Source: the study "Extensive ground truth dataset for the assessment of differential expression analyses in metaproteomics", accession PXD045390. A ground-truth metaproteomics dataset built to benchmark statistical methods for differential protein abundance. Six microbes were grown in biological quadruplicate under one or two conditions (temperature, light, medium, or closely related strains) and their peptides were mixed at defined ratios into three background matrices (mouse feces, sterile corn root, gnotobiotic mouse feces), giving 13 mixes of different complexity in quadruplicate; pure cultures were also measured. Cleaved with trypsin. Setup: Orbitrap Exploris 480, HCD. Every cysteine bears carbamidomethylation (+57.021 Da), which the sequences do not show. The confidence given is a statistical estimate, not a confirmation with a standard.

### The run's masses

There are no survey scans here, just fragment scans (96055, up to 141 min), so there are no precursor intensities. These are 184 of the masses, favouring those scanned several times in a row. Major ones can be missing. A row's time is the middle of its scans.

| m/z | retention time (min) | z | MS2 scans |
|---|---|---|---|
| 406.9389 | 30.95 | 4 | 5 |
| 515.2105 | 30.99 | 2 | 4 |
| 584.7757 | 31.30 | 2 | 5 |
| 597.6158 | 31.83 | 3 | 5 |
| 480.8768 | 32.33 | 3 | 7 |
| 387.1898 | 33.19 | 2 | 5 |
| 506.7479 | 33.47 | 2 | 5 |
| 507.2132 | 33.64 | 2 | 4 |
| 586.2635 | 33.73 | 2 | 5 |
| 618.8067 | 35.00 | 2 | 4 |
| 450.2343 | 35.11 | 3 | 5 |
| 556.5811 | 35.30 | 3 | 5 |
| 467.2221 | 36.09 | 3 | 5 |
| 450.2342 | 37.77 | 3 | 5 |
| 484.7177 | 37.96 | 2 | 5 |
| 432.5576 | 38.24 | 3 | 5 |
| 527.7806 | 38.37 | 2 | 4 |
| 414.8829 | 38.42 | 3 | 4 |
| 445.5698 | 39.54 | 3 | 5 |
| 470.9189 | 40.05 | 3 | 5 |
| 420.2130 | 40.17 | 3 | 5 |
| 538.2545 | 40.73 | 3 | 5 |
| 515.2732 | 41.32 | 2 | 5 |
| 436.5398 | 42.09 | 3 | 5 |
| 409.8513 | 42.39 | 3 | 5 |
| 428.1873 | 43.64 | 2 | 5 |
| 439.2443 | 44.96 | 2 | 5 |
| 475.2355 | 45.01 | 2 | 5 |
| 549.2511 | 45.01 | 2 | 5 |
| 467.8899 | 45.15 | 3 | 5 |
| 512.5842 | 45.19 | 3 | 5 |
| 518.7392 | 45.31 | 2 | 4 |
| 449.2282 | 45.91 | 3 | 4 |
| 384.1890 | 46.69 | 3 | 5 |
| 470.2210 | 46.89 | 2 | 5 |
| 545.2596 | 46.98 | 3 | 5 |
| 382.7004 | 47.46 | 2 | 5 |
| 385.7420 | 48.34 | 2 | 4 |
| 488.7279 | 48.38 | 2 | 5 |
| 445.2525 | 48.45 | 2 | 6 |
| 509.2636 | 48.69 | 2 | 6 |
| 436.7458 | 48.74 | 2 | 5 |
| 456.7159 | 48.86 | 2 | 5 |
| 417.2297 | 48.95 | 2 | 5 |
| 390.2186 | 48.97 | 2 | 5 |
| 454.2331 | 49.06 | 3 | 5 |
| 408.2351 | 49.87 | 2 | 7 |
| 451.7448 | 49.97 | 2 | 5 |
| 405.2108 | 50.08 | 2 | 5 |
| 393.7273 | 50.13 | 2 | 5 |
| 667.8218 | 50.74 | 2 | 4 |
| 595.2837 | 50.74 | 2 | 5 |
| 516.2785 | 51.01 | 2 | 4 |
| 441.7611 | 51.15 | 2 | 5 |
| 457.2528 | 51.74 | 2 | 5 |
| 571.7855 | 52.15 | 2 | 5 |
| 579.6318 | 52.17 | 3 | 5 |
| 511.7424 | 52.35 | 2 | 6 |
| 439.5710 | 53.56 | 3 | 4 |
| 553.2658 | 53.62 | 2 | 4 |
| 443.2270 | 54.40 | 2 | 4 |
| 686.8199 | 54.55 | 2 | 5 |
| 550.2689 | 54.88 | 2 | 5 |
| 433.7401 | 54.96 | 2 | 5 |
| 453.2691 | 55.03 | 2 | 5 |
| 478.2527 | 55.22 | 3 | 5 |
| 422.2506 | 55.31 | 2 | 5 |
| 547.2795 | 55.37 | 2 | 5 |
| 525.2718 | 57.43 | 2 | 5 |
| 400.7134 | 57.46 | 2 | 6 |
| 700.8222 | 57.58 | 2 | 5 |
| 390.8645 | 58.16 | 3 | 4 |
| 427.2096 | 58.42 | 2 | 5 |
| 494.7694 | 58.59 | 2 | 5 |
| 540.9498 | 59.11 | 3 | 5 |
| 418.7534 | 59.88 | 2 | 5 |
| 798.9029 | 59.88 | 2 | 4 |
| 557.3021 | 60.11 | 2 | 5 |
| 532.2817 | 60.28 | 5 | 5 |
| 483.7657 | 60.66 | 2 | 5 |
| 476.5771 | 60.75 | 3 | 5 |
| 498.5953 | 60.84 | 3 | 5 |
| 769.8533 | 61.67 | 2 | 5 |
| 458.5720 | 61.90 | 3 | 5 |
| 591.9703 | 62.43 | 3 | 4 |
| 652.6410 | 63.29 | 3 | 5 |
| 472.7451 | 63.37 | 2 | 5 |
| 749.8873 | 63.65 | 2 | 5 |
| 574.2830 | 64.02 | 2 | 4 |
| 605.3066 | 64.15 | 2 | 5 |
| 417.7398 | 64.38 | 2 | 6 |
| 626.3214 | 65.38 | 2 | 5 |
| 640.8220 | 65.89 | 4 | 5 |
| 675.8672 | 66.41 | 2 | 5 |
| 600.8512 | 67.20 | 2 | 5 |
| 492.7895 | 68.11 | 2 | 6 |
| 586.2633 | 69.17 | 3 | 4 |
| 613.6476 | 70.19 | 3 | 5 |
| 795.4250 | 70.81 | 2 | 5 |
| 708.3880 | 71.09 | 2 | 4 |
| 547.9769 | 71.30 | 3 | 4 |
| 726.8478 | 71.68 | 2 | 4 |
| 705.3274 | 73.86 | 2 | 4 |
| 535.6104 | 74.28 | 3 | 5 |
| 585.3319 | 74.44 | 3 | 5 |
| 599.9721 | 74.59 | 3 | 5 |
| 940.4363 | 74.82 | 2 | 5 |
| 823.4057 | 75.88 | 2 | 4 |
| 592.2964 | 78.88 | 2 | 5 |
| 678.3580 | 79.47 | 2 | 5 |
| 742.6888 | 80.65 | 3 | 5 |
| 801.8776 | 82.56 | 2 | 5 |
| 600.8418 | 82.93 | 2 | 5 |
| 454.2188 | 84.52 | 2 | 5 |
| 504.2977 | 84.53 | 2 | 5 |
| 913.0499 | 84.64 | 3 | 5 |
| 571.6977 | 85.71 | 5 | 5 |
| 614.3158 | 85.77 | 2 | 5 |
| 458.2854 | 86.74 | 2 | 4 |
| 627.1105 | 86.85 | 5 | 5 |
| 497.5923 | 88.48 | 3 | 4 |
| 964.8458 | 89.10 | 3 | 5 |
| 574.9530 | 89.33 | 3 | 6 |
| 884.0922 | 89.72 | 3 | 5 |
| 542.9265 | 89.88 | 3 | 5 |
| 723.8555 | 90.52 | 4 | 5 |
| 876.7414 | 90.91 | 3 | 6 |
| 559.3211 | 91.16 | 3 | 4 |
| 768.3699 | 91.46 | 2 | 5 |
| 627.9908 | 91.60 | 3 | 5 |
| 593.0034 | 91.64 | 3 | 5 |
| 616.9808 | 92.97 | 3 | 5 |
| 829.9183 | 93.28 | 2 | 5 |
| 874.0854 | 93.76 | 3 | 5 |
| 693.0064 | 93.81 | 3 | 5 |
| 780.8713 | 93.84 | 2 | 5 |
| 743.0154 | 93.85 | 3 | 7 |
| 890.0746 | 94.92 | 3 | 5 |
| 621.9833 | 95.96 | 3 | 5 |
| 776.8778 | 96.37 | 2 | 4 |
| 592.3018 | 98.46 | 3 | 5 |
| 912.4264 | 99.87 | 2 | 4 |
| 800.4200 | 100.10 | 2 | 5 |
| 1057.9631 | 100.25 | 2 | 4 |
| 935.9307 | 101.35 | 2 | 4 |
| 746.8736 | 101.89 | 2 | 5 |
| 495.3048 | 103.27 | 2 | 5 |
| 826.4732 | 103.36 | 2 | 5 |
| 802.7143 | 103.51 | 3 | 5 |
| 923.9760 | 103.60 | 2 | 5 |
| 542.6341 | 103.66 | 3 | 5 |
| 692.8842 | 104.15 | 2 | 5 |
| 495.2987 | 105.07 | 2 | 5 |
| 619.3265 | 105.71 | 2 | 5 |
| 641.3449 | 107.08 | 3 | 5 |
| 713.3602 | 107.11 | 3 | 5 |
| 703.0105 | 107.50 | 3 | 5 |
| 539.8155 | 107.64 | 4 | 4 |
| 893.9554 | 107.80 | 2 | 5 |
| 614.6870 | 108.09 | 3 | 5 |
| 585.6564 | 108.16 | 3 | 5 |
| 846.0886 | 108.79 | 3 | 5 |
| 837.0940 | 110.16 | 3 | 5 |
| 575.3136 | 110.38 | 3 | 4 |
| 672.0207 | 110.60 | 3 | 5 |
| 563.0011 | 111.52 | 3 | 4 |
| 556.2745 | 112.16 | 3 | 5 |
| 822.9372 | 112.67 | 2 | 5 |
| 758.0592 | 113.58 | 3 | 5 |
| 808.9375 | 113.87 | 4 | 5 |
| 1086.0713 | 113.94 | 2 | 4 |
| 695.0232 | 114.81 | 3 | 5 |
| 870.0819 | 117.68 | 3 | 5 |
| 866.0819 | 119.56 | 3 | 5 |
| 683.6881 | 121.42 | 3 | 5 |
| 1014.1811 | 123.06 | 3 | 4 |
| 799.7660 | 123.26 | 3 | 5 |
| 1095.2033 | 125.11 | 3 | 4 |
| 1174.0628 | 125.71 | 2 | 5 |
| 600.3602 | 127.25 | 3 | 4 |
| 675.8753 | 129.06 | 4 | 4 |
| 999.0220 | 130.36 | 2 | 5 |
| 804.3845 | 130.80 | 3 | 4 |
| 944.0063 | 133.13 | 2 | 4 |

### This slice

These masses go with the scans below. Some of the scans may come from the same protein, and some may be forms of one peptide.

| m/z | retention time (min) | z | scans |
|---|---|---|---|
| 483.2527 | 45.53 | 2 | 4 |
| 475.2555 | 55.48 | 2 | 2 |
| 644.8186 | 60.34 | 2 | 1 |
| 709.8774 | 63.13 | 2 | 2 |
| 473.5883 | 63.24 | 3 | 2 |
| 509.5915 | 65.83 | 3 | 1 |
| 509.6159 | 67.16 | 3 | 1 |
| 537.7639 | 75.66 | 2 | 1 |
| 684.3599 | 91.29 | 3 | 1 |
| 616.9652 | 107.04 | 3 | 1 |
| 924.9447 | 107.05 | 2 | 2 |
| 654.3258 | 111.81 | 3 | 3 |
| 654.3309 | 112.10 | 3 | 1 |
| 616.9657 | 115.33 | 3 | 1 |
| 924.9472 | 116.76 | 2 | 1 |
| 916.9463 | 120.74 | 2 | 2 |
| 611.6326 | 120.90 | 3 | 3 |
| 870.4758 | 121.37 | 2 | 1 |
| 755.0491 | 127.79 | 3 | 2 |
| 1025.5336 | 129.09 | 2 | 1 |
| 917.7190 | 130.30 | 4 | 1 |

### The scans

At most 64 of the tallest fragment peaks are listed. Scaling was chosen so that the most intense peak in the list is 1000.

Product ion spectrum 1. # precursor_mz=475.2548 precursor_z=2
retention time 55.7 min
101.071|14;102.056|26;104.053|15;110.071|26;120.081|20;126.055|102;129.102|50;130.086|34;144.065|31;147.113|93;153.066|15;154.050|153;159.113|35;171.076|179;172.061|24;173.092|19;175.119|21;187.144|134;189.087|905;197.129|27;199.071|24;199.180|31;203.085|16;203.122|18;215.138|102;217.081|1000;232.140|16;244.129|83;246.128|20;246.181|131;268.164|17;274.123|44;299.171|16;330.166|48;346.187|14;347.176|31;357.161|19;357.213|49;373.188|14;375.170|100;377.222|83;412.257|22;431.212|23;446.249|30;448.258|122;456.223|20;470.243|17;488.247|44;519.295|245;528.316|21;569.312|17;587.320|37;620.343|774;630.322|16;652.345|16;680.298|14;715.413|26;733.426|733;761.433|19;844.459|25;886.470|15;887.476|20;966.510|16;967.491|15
Peptide call: SEITAAMVK
Probability correct: 0.99
Peak assignments: Imm-E at 102.056, Imm-M at 104.053, y1-H2O at 129.102, y1-NH3 at 130.086, y1 at 147.113, int. TA at 173.092, int. IT-CO at 187.144, a2 at 189.087, int. IT-H2O at 197.129, b2-H2O at 199.071, int. AM at 203.085, int. IT at 215.138, b2 at 217.081, int. TAA at 244.129, y2 at 246.181, int. AAM at 274.123, b3 at 330.166, int. ITAA at 357.213, int. AAMV at 373.188, int. TAAM at 375.170, y3 at 377.222, b4 at 431.212, y4 at 448.258, y5 at 519.295, y6 at 620.343, y7-H2O at 715.413, y7 at 733.426, y8-H2O at 844.459

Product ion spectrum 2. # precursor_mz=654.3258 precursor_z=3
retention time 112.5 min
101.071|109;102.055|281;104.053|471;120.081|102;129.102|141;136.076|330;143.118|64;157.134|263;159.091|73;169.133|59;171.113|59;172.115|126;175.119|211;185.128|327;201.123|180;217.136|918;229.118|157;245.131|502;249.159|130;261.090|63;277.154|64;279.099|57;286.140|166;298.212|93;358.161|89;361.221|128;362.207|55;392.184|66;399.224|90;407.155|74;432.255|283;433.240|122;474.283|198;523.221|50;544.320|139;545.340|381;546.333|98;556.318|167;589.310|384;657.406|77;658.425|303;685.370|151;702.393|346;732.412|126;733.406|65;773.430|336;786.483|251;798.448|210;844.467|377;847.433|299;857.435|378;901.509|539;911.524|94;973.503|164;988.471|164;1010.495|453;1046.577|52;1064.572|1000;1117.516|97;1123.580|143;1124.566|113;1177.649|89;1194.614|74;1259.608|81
Peptide call: KALAETAGDMEAAIDWLR
Probability correct: 0.90
Peak assignments: Imm-E at 102.055, Imm-M at 104.053, Imm-W at 159.091, y1 at 175.119, y3 at 474.283, y4 at 589.310, y5-NH3 at 685.370, y5 at 702.393, y6 at 773.430, y7 at 844.467, b9 at 857.435, y8 at 973.503, b10 at 988.471, b11 at 1117.516
Looks chimeric with: LAIYDWIANTK, 2+, precursor 654.36. Ions: b2 at 185.128, b3 at 298.212, y4 at 433.240, y7 at 847.433, y8 at 1010.495, y9 at 1123.580, y10 at 1194.614

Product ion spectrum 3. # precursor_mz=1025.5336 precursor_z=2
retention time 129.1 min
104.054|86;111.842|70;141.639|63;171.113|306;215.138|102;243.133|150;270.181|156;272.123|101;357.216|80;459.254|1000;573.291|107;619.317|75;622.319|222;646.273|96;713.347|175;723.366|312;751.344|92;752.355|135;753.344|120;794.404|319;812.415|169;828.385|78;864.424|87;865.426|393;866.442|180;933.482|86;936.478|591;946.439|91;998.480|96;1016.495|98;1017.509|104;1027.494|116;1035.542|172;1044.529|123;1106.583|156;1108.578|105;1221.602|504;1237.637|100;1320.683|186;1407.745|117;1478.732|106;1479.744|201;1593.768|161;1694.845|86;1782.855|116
Peptide call: VAVSTNGTVDAVAAATYPASGK
Probability correct: 0.90
Peak assignments: b2 at 171.113, b3 at 270.181, b4 at 357.216, y5 at 459.254, y6 at 622.319, b8-NH3 at 713.347, y7 at 723.366, y8 at 794.404, b9-NH3 at 812.415, y10 at 936.478, b11-NH3 at 998.480, y11 at 1035.542, y12 at 1106.583, y13 at 1221.602, y14 at 1320.683, y16 at 1478.732

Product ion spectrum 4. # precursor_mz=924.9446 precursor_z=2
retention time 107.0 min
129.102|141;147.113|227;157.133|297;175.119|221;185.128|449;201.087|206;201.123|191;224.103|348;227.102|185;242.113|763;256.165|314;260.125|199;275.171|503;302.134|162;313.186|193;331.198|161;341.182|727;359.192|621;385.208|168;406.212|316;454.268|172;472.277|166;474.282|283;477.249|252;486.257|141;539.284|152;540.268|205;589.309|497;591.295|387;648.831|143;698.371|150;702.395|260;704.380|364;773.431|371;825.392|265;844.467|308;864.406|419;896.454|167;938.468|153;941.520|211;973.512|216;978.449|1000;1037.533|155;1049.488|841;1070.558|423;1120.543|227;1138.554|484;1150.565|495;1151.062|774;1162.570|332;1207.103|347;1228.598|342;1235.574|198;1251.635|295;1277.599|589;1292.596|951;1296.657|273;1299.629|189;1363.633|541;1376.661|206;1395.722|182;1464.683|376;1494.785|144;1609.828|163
Relative to scan 2, the neutral mass is about 112.08 Da lighter. Shared peaks include scan 2's y1, y3, y4, y5, y6, y7 and y8.
Peptide call: ALAETAGDM(ox)EAAIDWLR
Probability correct: 0.99
Peak assignments: a2 at 157.133, y1 at 175.119, b2 at 185.128, b3 at 256.165, int. AET at 302.134, b4 at 385.208, y3 at 474.282, b5 at 486.257, b6-H2O at 539.284, y4 at 589.309, y5 at 702.395, y6 at 773.431, y7 at 844.467, y8 at 973.512, y9 at 1120.543, y11-CH4SO at 1228.598, y10 at 1235.574, y11 at 1292.596, y12-CH4SO at 1299.629, y12 at 1363.633, y13 at 1464.683
Looks chimeric with: GTTVIGNAAREPEVVDLANCLNAMGAK, 3+, precursor 924.46. Ions: y1 at 147.113, b3 at 260.125, y3 at 275.171, b4 at 359.192, y4 at 406.212, b5 at 472.277, y5 at 477.249, y6 at 591.295, y7 at 704.380, y8 at 864.406, b10 at 941.520, y9 at 978.449, y10 at 1049.488, b11 at 1070.558, y11 at 1162.570, y12 at 1277.599, b13 at 1296.657, y13 at 1376.661, b14 at 1395.722, b15 at 1494.785, b16 at 1609.828

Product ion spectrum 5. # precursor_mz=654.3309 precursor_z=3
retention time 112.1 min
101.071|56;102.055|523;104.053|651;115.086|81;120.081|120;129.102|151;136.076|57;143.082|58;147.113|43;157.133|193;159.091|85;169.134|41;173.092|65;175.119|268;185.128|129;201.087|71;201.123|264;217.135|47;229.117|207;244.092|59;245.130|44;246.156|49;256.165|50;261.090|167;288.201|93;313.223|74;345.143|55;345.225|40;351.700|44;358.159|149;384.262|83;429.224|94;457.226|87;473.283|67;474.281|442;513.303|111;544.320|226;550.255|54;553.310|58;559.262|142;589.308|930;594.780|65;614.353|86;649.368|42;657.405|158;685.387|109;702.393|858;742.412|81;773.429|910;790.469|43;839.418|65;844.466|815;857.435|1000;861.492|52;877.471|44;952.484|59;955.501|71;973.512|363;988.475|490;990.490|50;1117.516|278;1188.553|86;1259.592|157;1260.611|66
Same precursor as scan 2 and at about the same time. The peaks in common include scan 2's b11, y1, y3, y4, y5, y6, y7 and y8.
Peptide call: KALAETAGDMEAAIDWLR
Probability correct: 0.99
Peak assignments: Imm-E at 102.055, Imm-M at 104.053, int. AA-CO at 115.086, int. AA at 143.082, int. AL-CO at 157.133, Imm-W at 159.091, int. TA at 173.092, y1 at 175.119, int. AL at 185.128, int. AE at 201.087, int. AGD at 244.092, int. ALA at 256.165, int. ME at 261.090, y2 at 288.201, b3 at 313.223, int. TAGD at 345.143, y5++ at 351.700, b4 at 384.262, b9++ at 429.224, y3 at 474.281, b5 at 513.303, b11-H2O++ at 550.255, b11++ at 559.262, y4 at 589.308, b12++ at 594.780, b6 at 614.353, b7 at 685.387, y5 at 702.393, b8 at 742.412, y6 at 773.429, b9-H2O at 839.418, y7 at 844.466, b9 at 857.435, y8-H2O at 955.501, y8 at 973.512, b10 at 988.475, b11 at 1117.516, b12 at 1188.553, b13 at 1259.592
Looks chimeric with: DLEVVESSEQGMLAQVAR, 3+, precursor 654.32. Ions: b2 at 229.117, y2 at 246.156, y3 at 345.225, b3 at 358.159, b4 at 457.226, y4 at 473.283, y5 at 544.320, y6 at 657.405

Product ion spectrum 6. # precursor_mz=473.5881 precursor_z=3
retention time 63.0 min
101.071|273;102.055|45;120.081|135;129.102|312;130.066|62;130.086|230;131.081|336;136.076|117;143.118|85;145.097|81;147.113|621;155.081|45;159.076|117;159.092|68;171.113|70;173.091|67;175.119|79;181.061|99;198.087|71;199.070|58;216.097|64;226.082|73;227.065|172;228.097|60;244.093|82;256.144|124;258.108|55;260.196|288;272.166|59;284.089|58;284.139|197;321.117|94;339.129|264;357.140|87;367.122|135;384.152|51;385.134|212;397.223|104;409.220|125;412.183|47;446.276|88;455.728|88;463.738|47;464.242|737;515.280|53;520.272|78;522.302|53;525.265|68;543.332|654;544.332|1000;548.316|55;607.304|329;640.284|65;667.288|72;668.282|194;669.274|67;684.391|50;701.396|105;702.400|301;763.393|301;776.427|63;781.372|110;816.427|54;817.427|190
Peptide call: TAAEGLIGVSSQGTK
Probability correct: 0.90
Peak assignments: Imm-Q at 101.071, Imm-E at 102.055, y1-H2O at 129.102, y1-NH3 at 130.086, a2 at 145.097, y1 at 147.113, b2-H2O at 155.081, b2 at 173.091, b5-H2O at 412.183, y11-NH3++ at 515.280, y5 at 520.272, b6-H2O at 525.265, y6 at 607.304, y8 at 763.393
Looks chimeric with: QDGTPWLK, 2+, precursor 472.74. Ions: b2 at 244.093, y2 at 260.196, y3 at 446.276, y4 at 543.332, y6 at 701.396, y7 at 816.427

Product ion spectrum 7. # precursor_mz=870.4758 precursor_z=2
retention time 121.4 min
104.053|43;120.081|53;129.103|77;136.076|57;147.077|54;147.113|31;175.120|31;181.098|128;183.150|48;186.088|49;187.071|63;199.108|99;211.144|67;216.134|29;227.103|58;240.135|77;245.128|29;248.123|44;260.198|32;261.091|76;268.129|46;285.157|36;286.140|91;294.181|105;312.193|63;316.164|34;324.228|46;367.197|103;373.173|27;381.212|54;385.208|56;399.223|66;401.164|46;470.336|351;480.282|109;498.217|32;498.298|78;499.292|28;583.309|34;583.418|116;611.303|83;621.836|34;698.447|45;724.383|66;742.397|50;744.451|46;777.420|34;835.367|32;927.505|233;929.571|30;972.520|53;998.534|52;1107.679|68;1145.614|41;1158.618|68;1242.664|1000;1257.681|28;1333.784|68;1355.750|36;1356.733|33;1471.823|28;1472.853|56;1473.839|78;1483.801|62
Peptide call: VSPTLPFAPAVEIGWR
Probability correct: 0.90
Peak assignments: Imm-F at 120.081, y1 at 175.120, int. APA at 240.135, int. SPT-H2O at 268.129, int. SPT at 286.140, int. PTL-H2O at 294.181, int. PTL at 312.193, int. PFA at 316.164, b4-H2O at 367.197, b4 at 385.208, int. SPTL at 399.223, b5-H2O at 480.282, b5 at 498.298, y11++ at 621.836, y6-NH3 at 742.397, y14++ at 777.420, y8 at 927.505, y9 at 998.534, y10 at 1145.614, y11 at 1242.664, y12 at 1355.750

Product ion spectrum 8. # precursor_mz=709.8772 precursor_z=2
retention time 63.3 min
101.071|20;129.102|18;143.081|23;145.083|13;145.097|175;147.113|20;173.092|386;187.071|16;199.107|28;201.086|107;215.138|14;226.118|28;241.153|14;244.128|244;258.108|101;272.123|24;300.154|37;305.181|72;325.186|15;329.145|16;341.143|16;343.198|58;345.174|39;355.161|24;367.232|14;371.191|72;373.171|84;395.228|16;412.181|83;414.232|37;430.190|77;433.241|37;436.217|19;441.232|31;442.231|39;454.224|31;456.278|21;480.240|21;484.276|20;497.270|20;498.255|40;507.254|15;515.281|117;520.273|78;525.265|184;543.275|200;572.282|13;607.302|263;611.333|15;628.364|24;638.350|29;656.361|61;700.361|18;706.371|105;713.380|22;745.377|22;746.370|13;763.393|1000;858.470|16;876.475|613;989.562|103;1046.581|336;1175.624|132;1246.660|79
Same neutral mass as scan 6, in a different charge state and at about the same time. Shared peaks include scan 6's b2, y1, y5, y6 and y8.
Peptide call: TAAEGLIGVSSQGTK
Probability correct: 0.99
Peak assignments: Imm-Q at 101.071, y1-H2O at 129.102, int. AA at 143.081, a2 at 145.097, y1 at 147.113, b2 at 173.092, int. EG at 187.071, int. AE at 201.086, b3-H2O at 226.118, b3 at 244.128, int. AEG at 258.108, int. AAE at 272.123, int. EGL at 300.154, y3 at 305.181, int. AAEG at 329.145, y7-NH3++ at 345.174, b4-H2O at 355.161, int. AEGL at 371.191, b4 at 373.171, b5-H2O at 412.181, b5 at 430.190, y4 at 433.241, y11-NH3++ at 515.281, y5 at 520.273, b6-H2O at 525.265, b6 at 543.275, y6 at 607.302, a7 at 628.364, b7-H2O at 638.350, b7 at 656.361, y7 at 706.371, b8 at 713.380, y8-H2O at 745.377, y8-NH3 at 746.370, y8 at 763.393, y9-H2O at 858.470, y9 at 876.475, y10 at 989.562, y11 at 1046.581, y12 at 1175.624, y13 at 1246.660

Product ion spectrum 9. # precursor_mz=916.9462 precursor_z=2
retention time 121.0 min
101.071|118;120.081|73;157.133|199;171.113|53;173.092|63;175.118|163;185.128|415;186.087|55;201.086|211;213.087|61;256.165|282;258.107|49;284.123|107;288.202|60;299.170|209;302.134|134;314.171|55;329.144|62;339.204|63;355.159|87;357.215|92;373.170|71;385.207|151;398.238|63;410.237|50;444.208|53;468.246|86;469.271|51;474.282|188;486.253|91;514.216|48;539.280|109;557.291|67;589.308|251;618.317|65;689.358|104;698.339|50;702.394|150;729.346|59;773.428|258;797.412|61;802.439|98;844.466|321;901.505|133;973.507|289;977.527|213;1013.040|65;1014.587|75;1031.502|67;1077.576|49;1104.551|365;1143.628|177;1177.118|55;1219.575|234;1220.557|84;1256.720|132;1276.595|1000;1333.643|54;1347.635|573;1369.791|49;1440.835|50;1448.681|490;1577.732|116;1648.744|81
Compared with scan 4, the neutral mass is about 16.00 Da lighter. The peaks in common include that scan's b5, y1, y3, y4, y5, y6, y7 and y8. Shifted by that mass: that scan's y9 to 1104.551, y10 to 1219.575, y11 to 1276.595, y12 to 1347.635, y13 to 1448.681.
Peptide call: ALAETAGDMEAAIDWLR
Probability correct: 0.99
Peak assignments: a2 at 157.133, int. TA at 173.092, y1 at 175.118, b2 at 185.128, int. AE at 201.086, b3 at 256.165, int. AET-H2O at 284.123, y2 at 288.202, int. AET at 302.134, int. LAE at 314.171, a4 at 357.215, int. AETA at 373.170, b4 at 385.207, b5-H2O at 468.246, y3 at 474.282, b5 at 486.253, b6-H2O at 539.280, b6 at 557.291, y4 at 589.308, y5 at 702.394, b8 at 729.346, y6 at 773.428, y7 at 844.466, y8 at 973.507, y9 at 1104.551, y10 at 1219.575, y11 at 1276.595, y12 at 1347.635, y13 at 1448.681, y14 at 1577.732
Looks chimeric with: IGQVAQEAPATEDALIEIVLAADKER, 3+, precursor 917.49. Ions: b2 at 171.113, b3 at 299.170, b4 at 398.238, y5 at 618.317, y6 at 689.358, b8 at 797.412, y7 at 802.439, y8 at 901.505, y9 at 1014.587, y10 at 1143.628, y11 at 1256.720, y13 at 1440.835

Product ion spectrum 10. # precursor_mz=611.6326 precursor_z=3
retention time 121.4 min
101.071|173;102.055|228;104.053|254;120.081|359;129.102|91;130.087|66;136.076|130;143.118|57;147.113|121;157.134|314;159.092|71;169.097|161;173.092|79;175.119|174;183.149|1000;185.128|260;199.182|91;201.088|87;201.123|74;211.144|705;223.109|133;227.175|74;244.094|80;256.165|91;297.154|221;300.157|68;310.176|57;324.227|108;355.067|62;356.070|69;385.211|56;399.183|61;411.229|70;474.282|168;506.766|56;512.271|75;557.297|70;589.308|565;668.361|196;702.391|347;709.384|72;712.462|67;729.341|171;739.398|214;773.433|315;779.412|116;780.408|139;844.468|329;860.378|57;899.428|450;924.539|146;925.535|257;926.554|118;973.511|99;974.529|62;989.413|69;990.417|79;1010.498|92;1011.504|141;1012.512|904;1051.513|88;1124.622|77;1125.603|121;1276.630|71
Same neutral mass as scan 9, at another charge and at about the same time. Shared peaks include that scan's b8, y1, y3, y4, y5, y6, y7 and y8.
Peptide call: ALAETAGDMEAAIDWLR
Probability correct: 0.99
Peak assignments: Imm-E at 102.055, Imm-M at 104.053, a2 at 157.134, Imm-W at 159.092, y1 at 175.119, b2 at 185.128, int. AGD at 244.094, b3 at 256.165, int. AID at 300.157, b4 at 385.211, y3 at 474.282, b6 at 557.297, y4 at 589.308, y5 at 702.391, b8 at 729.341, y6 at 773.433, y7 at 844.468, b9 at 860.378, y8 at 973.511, b10 at 989.413, b10 M+1 at 990.417

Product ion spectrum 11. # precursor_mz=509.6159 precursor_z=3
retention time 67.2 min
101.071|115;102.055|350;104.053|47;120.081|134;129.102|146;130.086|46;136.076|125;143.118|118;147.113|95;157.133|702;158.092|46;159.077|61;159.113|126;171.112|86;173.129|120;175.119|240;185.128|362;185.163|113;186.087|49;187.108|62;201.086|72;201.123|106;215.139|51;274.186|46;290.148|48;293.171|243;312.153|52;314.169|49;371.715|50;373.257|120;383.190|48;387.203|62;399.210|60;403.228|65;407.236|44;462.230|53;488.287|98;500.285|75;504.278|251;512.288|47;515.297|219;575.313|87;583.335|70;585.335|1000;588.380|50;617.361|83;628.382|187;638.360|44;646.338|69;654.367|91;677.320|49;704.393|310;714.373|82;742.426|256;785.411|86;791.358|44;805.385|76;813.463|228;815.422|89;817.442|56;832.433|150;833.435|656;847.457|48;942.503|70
Peptide call: KPFAAINAEPDVVR
Probability correct: 0.99
Peak assignments: Imm-E at 102.055, Imm-F at 120.081, y1-NH3 at 158.092, y1 at 175.119, y2 at 274.186, int. FAA at 290.148, y5++ at 293.171, int. PDV at 312.153, int. DVV at 314.169, b7++ at 371.715, y3 at 373.257, int. PFAA at 387.203, b8++ at 407.236, y4 at 488.287, int. PFAAI at 500.285, b5 at 515.297, y5 at 585.335, b6 at 628.382, y6 at 714.373, b7 at 742.426, y7 at 785.411, b8 at 813.463, b9 at 942.503

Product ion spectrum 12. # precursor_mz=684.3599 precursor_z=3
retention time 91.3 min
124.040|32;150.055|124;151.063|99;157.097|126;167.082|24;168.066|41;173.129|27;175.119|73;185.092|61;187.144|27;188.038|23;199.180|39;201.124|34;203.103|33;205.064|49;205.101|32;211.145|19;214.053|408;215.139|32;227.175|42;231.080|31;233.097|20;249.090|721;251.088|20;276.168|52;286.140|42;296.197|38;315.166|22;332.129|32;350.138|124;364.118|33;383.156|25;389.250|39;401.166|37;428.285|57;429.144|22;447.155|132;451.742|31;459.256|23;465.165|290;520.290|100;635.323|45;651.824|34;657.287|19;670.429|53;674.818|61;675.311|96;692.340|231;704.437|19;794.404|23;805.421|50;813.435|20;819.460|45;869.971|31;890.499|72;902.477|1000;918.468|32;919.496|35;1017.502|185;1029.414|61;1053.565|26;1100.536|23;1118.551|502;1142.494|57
Peptide call: VAVSTNGTVDAVAAATYPASGK with an M+1 precursor
Probability correct: 0.55
Peak assignments: y5 at 459.256, y8 at 794.404, y10-H2O at 918.468

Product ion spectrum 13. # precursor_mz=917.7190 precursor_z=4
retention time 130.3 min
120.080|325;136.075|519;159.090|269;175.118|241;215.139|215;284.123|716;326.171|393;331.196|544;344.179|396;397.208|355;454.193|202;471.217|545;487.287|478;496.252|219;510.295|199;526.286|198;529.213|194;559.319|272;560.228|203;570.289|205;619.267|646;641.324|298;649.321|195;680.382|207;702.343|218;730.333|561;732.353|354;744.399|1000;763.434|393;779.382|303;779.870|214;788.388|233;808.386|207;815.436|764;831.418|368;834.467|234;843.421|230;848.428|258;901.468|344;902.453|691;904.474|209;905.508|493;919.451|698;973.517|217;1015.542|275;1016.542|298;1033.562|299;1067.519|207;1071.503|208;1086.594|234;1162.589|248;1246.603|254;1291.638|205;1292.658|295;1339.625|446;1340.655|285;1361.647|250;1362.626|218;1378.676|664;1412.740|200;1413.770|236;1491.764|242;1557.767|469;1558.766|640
Peptide call: DVANAVAFLAGPQAAAITGVCLPVDCGLTAGQAELAR
Probability correct: 0.90
Peak assignments: Imm-F at 120.080, y1 at 175.118, b5-NH3 at 454.193, b5 at 471.217, y5 at 559.319, b6 at 570.289, b7 at 641.324, y7 at 744.399, y15++ at 779.382, b8 at 788.388, y8 at 815.436, b9 at 901.468, y11 at 1086.594, y12 at 1246.603, y13 at 1361.647, y15 at 1557.767, y15 M+1 at 1558.766
Looks chimeric with: LTELSEEQAAYIGVSPK, 2+, precursor 917.98. Ions: b2 at 215.139, y3 at 331.196, b3 at 344.179, y5 at 487.287, y7 at 763.434, y8 at 834.467, y9 at 905.508, y10 at 1033.562, y13 at 1378.676, y14 at 1491.764

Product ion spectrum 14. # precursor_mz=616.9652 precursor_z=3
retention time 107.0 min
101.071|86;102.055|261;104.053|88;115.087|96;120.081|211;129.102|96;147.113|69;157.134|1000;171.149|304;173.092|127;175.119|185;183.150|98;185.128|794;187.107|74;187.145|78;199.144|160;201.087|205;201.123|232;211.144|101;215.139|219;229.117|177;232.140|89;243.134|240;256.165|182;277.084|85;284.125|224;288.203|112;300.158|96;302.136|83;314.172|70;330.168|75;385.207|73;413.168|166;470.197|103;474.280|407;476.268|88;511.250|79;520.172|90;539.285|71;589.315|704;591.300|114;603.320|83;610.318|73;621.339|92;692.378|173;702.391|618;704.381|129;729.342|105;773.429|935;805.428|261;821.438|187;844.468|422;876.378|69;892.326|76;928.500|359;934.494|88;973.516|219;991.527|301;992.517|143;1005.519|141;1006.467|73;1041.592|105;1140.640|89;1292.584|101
The same neutral mass as scan 4, at another charge and at about the same time. Shared peaks include scan 4's y1, y3, y4, y5, y6, y7, y8 and y11.
Peptide call: ALAETAGDM(ox)EAAIDWLR
Probability correct: 0.95
Peak assignments: Imm-E at 102.055, Imm-M at 104.053, a2 at 157.134, int. TA at 173.092, y1 at 175.119, b2 at 185.128, int. AE at 201.087, int. ID-CO at 201.123, int. ID at 229.117, b3 at 256.165, int. M(ox)E at 277.084, int. AET-H2O at 284.125, y2 at 288.203, int. AID at 300.158, int. AET at 302.136, int. LAE at 314.172, b4 at 385.207, y3 at 474.280, b6-H2O at 539.285, y4 at 589.315, y5 at 702.391, b8 at 729.342, y6 at 773.429, y7 at 844.468, b9 at 876.378, y8 at 973.516, y11 at 1292.584

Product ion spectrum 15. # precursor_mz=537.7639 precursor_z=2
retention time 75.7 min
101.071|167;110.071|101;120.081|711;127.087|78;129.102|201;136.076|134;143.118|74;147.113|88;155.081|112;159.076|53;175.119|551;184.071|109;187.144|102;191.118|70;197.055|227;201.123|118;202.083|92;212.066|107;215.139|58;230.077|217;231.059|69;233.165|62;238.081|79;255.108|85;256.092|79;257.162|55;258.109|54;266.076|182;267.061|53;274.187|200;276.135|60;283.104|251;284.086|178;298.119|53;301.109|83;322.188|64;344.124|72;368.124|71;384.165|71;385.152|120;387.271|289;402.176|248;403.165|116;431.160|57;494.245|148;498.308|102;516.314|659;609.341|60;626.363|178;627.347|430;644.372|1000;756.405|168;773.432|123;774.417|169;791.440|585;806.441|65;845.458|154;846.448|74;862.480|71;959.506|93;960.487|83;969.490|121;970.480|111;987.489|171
Peptide call: not identified

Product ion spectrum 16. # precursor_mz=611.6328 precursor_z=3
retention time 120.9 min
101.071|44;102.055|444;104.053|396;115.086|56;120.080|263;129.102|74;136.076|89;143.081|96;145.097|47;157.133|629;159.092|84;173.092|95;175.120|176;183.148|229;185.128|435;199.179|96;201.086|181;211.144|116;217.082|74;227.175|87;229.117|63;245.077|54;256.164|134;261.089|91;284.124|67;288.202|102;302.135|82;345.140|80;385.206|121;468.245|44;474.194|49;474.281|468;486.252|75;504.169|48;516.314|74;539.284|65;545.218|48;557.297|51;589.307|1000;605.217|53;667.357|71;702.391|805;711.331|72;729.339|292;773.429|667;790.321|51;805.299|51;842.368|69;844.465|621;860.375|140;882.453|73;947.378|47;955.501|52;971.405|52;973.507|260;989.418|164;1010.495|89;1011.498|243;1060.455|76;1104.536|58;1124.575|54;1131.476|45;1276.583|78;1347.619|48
Same precursor as scan 10 and at about the same time. The peaks in common include scan 10's b10, y1, y3, y4, y5, y6, y7 and y8.
Peptide call: ALAETAGDMEAAIDWLR
Probability correct: 0.99
Peak assignments: Imm-E at 102.055, Imm-M at 104.053, int. AA-CO at 115.086, int. AA at 143.081, int. TA-CO at 145.097, a2 at 157.133, Imm-W at 159.092, int. TA at 173.092, y1 at 175.120, b2 at 185.128, int. AE at 201.086, int. ID at 229.117, b3 at 256.164, int. ME at 261.089, int. AET-H2O at 284.124, y2 at 288.202, int. AET at 302.135, int. TAGD at 345.140, b4 at 385.206, b5-H2O at 468.245, y3 at 474.281, b5 at 486.252, b6-H2O at 539.284, b6 at 557.297, y4 at 589.307, y5 at 702.391, b8-H2O at 711.331, b8 at 729.339, y6 at 773.429, b9-H2O at 842.368, y7 at 844.465, b9 at 860.375, y8-H2O at 955.501, b10-H2O at 971.405, y8 at 973.507, b10 at 989.418, b11 at 1060.455, y9 at 1104.536, y11 at 1276.583, y12 at 1347.619

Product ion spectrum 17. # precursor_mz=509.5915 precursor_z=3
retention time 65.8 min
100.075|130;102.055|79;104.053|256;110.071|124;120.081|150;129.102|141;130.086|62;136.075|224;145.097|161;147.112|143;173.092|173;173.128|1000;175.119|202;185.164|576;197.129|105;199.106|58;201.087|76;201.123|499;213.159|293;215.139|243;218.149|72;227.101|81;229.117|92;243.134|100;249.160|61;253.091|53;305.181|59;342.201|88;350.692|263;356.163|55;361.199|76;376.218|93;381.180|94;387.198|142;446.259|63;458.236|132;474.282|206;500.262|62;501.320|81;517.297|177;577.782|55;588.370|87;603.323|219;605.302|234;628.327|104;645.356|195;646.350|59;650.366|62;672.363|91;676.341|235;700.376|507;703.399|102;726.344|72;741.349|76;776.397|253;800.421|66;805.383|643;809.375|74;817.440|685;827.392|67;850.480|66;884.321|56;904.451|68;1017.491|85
Peptide call: ATSLHDTTPEIWR
Probability correct: 0.99
Peak assignments: Imm-E at 102.055, Imm-H at 110.071, a2 at 145.097, b2 at 173.092, y1 at 175.119, y5++ at 350.692, y2 at 361.199, y3 at 474.282, y9++ at 577.782, y4 at 603.323, y5 at 700.376, b7 at 726.344, b8-H2O at 809.375, b8 at 827.392, y8 at 1017.491
Looks chimeric with: LVEAFAPDR, 2+, precursor 509.27. Ions: b2 at 213.159, b3 at 342.201, y3 at 387.198, y4 at 458.236, y5 at 605.302, y6 at 676.341, y7 at 805.383, y8 at 904.451

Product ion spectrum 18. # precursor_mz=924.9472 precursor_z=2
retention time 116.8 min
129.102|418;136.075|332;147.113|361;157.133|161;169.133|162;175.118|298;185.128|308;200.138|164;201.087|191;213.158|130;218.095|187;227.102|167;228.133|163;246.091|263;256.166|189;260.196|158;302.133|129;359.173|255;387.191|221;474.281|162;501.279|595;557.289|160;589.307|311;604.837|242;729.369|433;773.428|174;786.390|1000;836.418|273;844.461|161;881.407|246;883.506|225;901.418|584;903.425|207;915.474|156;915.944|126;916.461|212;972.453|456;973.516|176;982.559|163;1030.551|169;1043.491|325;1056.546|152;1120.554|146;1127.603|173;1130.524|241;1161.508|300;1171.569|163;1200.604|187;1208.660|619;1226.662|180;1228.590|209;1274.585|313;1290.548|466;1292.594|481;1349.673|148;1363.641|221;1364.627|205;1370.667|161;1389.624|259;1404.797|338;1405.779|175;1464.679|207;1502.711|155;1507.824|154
The same precursor as scan 4, but 10 min later. Shared peaks include that scan's y4, y6, y7, y8, y9, y11, y12 and y13.
Peptide call: ALAETAGDM(ox)EAAIDWLR
Probability correct: 0.99
Peak assignments: a2 at 157.133, y1 at 175.118, b2 at 185.128, b3 at 256.166, int. AET at 302.133, y3 at 474.281, b6 at 557.289, y4 at 589.307, y6 at 773.428, y7 at 844.461, prec-H2O++ at 915.944, y8 at 973.516, y9-CH4SO at 1056.546, y9 at 1120.554, y10-CH4SO at 1171.569, y11-CH4SO at 1228.590, y11-H2O at 1274.585, y11 at 1292.594, y12 at 1363.641, y13 at 1464.679

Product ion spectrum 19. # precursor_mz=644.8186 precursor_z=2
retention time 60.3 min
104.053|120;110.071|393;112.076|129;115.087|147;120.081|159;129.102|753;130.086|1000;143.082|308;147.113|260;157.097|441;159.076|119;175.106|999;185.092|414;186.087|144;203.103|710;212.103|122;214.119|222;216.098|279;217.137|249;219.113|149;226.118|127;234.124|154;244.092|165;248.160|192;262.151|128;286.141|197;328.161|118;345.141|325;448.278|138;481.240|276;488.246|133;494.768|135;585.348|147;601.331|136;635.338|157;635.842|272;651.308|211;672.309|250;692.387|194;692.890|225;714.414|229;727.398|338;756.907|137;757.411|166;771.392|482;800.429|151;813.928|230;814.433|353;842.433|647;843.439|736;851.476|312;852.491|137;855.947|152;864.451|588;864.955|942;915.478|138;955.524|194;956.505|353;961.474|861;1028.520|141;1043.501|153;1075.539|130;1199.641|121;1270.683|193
Peptide call: AAANPNVFEEAR
Probability correct: 0.90
Peak assignments: a2 at 115.087, Imm-F at 120.081, b2 at 143.082, b3 at 214.119, b4 at 328.161, y8++ at 481.240, y5 at 651.308, y8 at 961.474

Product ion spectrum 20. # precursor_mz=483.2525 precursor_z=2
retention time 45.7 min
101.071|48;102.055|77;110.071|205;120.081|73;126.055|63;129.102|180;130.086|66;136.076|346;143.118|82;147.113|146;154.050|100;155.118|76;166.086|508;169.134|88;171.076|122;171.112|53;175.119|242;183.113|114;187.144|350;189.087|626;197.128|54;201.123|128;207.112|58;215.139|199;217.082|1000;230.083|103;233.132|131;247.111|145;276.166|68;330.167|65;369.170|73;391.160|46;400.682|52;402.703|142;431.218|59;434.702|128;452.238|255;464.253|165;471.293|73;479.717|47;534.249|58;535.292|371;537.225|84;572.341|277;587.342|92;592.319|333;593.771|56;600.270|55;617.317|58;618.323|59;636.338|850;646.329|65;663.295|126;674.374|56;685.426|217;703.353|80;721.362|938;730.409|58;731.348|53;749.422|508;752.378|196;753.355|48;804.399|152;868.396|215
Relative to scan 1, this peptide measures about 16.00 Da heavier. Shared peaks include that scan's b2, b3, b4 and y1. Shifted by that mass: that scan's y4 to 464.253, y5 to 535.292, y6 to 636.338, y7 to 749.422.
Peptide call: SEITAAM(ox)VK
Probability correct: 0.99
Peak assignments: Imm-E at 102.055, y1-H2O at 129.102, y1-NH3 at 130.086, y1 at 147.113, a2 at 189.087, b2 at 217.082, b3 at 330.167, b4 at 431.218, y4 at 464.253, y5-CH4SO at 471.293, y5 at 535.292, y6-CH4SO at 572.341, y6-H2O at 618.323, y6 at 636.338, y7-CH4SO at 685.426, y7 at 749.422

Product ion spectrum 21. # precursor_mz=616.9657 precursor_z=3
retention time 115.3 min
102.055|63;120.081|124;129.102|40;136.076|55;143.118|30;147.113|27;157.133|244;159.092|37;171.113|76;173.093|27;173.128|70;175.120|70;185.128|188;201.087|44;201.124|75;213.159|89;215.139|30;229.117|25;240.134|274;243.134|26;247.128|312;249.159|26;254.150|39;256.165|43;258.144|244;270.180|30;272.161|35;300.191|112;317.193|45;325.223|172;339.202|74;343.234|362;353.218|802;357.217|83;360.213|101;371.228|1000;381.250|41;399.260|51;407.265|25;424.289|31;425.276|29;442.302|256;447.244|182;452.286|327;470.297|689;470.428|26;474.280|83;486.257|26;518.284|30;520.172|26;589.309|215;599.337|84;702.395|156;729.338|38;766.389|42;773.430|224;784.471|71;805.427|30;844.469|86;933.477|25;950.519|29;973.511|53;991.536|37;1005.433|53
The same neutral mass as scan 4, at another charge, but 8 min later. Recurring here: scan 4's b5, y1, y3, y4, y5, y6, y7 and y8.
Peptide call: ALAETAGDM(ox)EAAIDWLR
Probability correct: 0.65
Runners-up: ALAETSGDMEAAIDWLR (0.30)
More than one peptide fits the precursor and some of the fragments.
Peak assignments (best match): Imm-E at 102.055, a2 at 157.133, Imm-W at 159.092, y1 at 175.120, b2 at 185.128, b3 at 256.165, y3 at 474.280, b5 at 486.257, y4 at 589.309, y5 at 702.395, b8 at 729.338, y6 at 773.430, y7 at 844.469, y8 at 973.511

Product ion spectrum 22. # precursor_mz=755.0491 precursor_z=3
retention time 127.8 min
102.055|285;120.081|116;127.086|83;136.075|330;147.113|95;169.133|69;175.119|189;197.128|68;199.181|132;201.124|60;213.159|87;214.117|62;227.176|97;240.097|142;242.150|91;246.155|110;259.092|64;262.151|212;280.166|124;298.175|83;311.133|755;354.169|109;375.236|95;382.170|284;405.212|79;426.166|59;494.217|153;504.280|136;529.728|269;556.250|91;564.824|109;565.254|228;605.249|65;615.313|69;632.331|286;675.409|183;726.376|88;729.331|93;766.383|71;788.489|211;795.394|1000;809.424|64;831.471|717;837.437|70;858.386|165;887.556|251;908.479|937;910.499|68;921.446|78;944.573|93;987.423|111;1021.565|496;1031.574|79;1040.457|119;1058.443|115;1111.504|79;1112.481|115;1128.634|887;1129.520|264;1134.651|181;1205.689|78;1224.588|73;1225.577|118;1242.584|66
Peptide call: QIEADTAEEAALLLYQELSR
Probability correct: 0.99
Peak assignments: Imm-E at 102.055, Imm-Y at 136.075, y1 at 175.119, int. LL-CO at 199.181, int. LS at 201.124, int. LL at 227.176, b2 at 242.150, int. EE at 259.092, y2 at 262.151, b3-NH3 at 354.169, y3 at 375.236, int. LYQ at 405.212, y4 at 504.280, y5-NH3 at 615.313, y5 at 632.331, b7 at 729.331, y6 at 795.394, b8 at 858.386, y7 at 908.479, b9 at 987.423, y8 at 1021.565, b10-H2O at 1040.457, b10 at 1058.443, b11-H2O at 1111.504, b11-NH3 at 1112.481, b11 at 1129.520, y9 at 1134.651, y10 at 1205.689, b12-H2O at 1224.588, b12-NH3 at 1225.577, b12 at 1242.584

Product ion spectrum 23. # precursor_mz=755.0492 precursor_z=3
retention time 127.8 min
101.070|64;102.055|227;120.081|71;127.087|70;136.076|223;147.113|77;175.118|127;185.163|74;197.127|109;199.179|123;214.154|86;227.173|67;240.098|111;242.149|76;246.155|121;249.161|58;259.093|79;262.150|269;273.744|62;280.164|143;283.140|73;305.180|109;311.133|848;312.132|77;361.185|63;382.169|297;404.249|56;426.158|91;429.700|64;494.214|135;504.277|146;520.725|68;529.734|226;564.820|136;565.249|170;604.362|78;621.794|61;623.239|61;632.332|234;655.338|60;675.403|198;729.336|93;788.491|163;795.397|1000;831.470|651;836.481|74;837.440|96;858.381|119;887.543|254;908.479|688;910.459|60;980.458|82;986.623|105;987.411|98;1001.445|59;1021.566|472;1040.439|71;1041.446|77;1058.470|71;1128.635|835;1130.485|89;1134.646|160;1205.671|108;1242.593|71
Same precursor as scan 22 and at about the same time. The peaks in common include scan 22's y2, y4, y5, y6, y7, y8, y9 and y10.
Peptide call: QIEADTAEEAALLLYQELSR
Probability correct: 0.99
Peak assignments: a1 at 101.070, Imm-E at 102.055, Imm-Y at 136.076, y1 at 175.118, a2 at 214.154, b2 at 242.149, y2 at 262.150, y4 at 504.277, y5 at 632.332, b7 at 729.336, y6 at 795.397, b8 at 858.381, y7 at 908.479, b9 at 987.411, y8 at 1021.566, b10-H2O at 1040.439, b10-NH3 at 1041.446, b10 at 1058.470, y9 at 1134.646, y10 at 1205.671, b12 at 1242.593

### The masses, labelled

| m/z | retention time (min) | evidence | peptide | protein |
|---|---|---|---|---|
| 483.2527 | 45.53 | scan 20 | SEITAAM(ox)VK | tsf |
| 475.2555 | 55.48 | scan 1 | SEITAAMVK | tsf |
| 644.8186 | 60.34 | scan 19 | AAANPNVFEEAR | Dehydrogenase/oxidoreductase (Q1M5N3) |
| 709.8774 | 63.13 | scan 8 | TAAEGLIGVSSQGTK | tsf |
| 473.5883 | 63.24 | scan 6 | TAAEGLIGVSSQGTK | tsf |
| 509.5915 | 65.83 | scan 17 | ATSLHDTTPEIWR | Dehydrogenase/oxidoreductase (Q1M5N3) |
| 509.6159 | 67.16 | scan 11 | KPFAAINAEPDVVR | Acetyltransferase (Q1M5S3) |
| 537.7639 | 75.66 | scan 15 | unknown | - |
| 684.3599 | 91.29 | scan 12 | VAVSTNGTVDAVAAATYPASGK with an M+1 precursor (uncertain) | a variant or close relative of tsf, if the peptide is right |
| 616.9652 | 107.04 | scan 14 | ALAETAGDM(ox)EAAIDWLR | tsf |
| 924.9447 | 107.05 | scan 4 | ALAETAGDM(ox)EAAIDWLR | tsf |
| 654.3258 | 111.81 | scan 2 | KALAETAGDMEAAIDWLR | tsf |
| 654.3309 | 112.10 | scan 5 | KALAETAGDMEAAIDWLR | tsf |
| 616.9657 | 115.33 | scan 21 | ALAETAGDM(ox)EAAIDWLR (uncertain) | tsf, if the peptide is right |
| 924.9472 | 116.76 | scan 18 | ALAETAGDM(ox)EAAIDWLR | tsf |
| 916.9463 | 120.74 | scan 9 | ALAETAGDMEAAIDWLR | tsf |
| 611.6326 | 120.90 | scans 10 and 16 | ALAETAGDMEAAIDWLR | tsf |
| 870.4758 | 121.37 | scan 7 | VSPTLPFAPAVEIGWR | Acetyltransferase (Q1M5S3) |
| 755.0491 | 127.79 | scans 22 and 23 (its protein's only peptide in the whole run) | QIEADTAEEAALLLYQELSR | Uncharacterized protein (Q1MEY6) (rests on one peptide) |
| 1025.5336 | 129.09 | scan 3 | VAVSTNGTVDAVAAATYPASGK | a variant or close relative of tsf |
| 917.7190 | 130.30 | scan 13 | DVANAVAFLAGPQAAAITGVCLPVDCGLTAGQAELAR | Dehydrogenase/oxidoreductase (Q1M5N3) |

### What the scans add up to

- Scans 1, 2, 3, 4, 5, 6, 8, 9, 10, 14, 16, 18 and 20: 5 peptides of Elongation factor Ts (tsf, Q1MH53, Rhizobium johnstonii) or of its close relatives. Scans 12 and 21 may belong here too.
- Scans 7 and 11: 2 peptides of Acetyltransferase (pRL110463, Q1M5S3, Rhizobium johnstonii). These scans cover residues 19-32 and 80-95 of its 173 residues.
- Scans 13, 17 and 19: 3 peptides of Dehydrogenase/oxidoreductase (pRL110503, Q1M5N3, Rhizobium johnstonii). These scans cover residues 101-113, 200-211 and 224-260 of its 268 residues.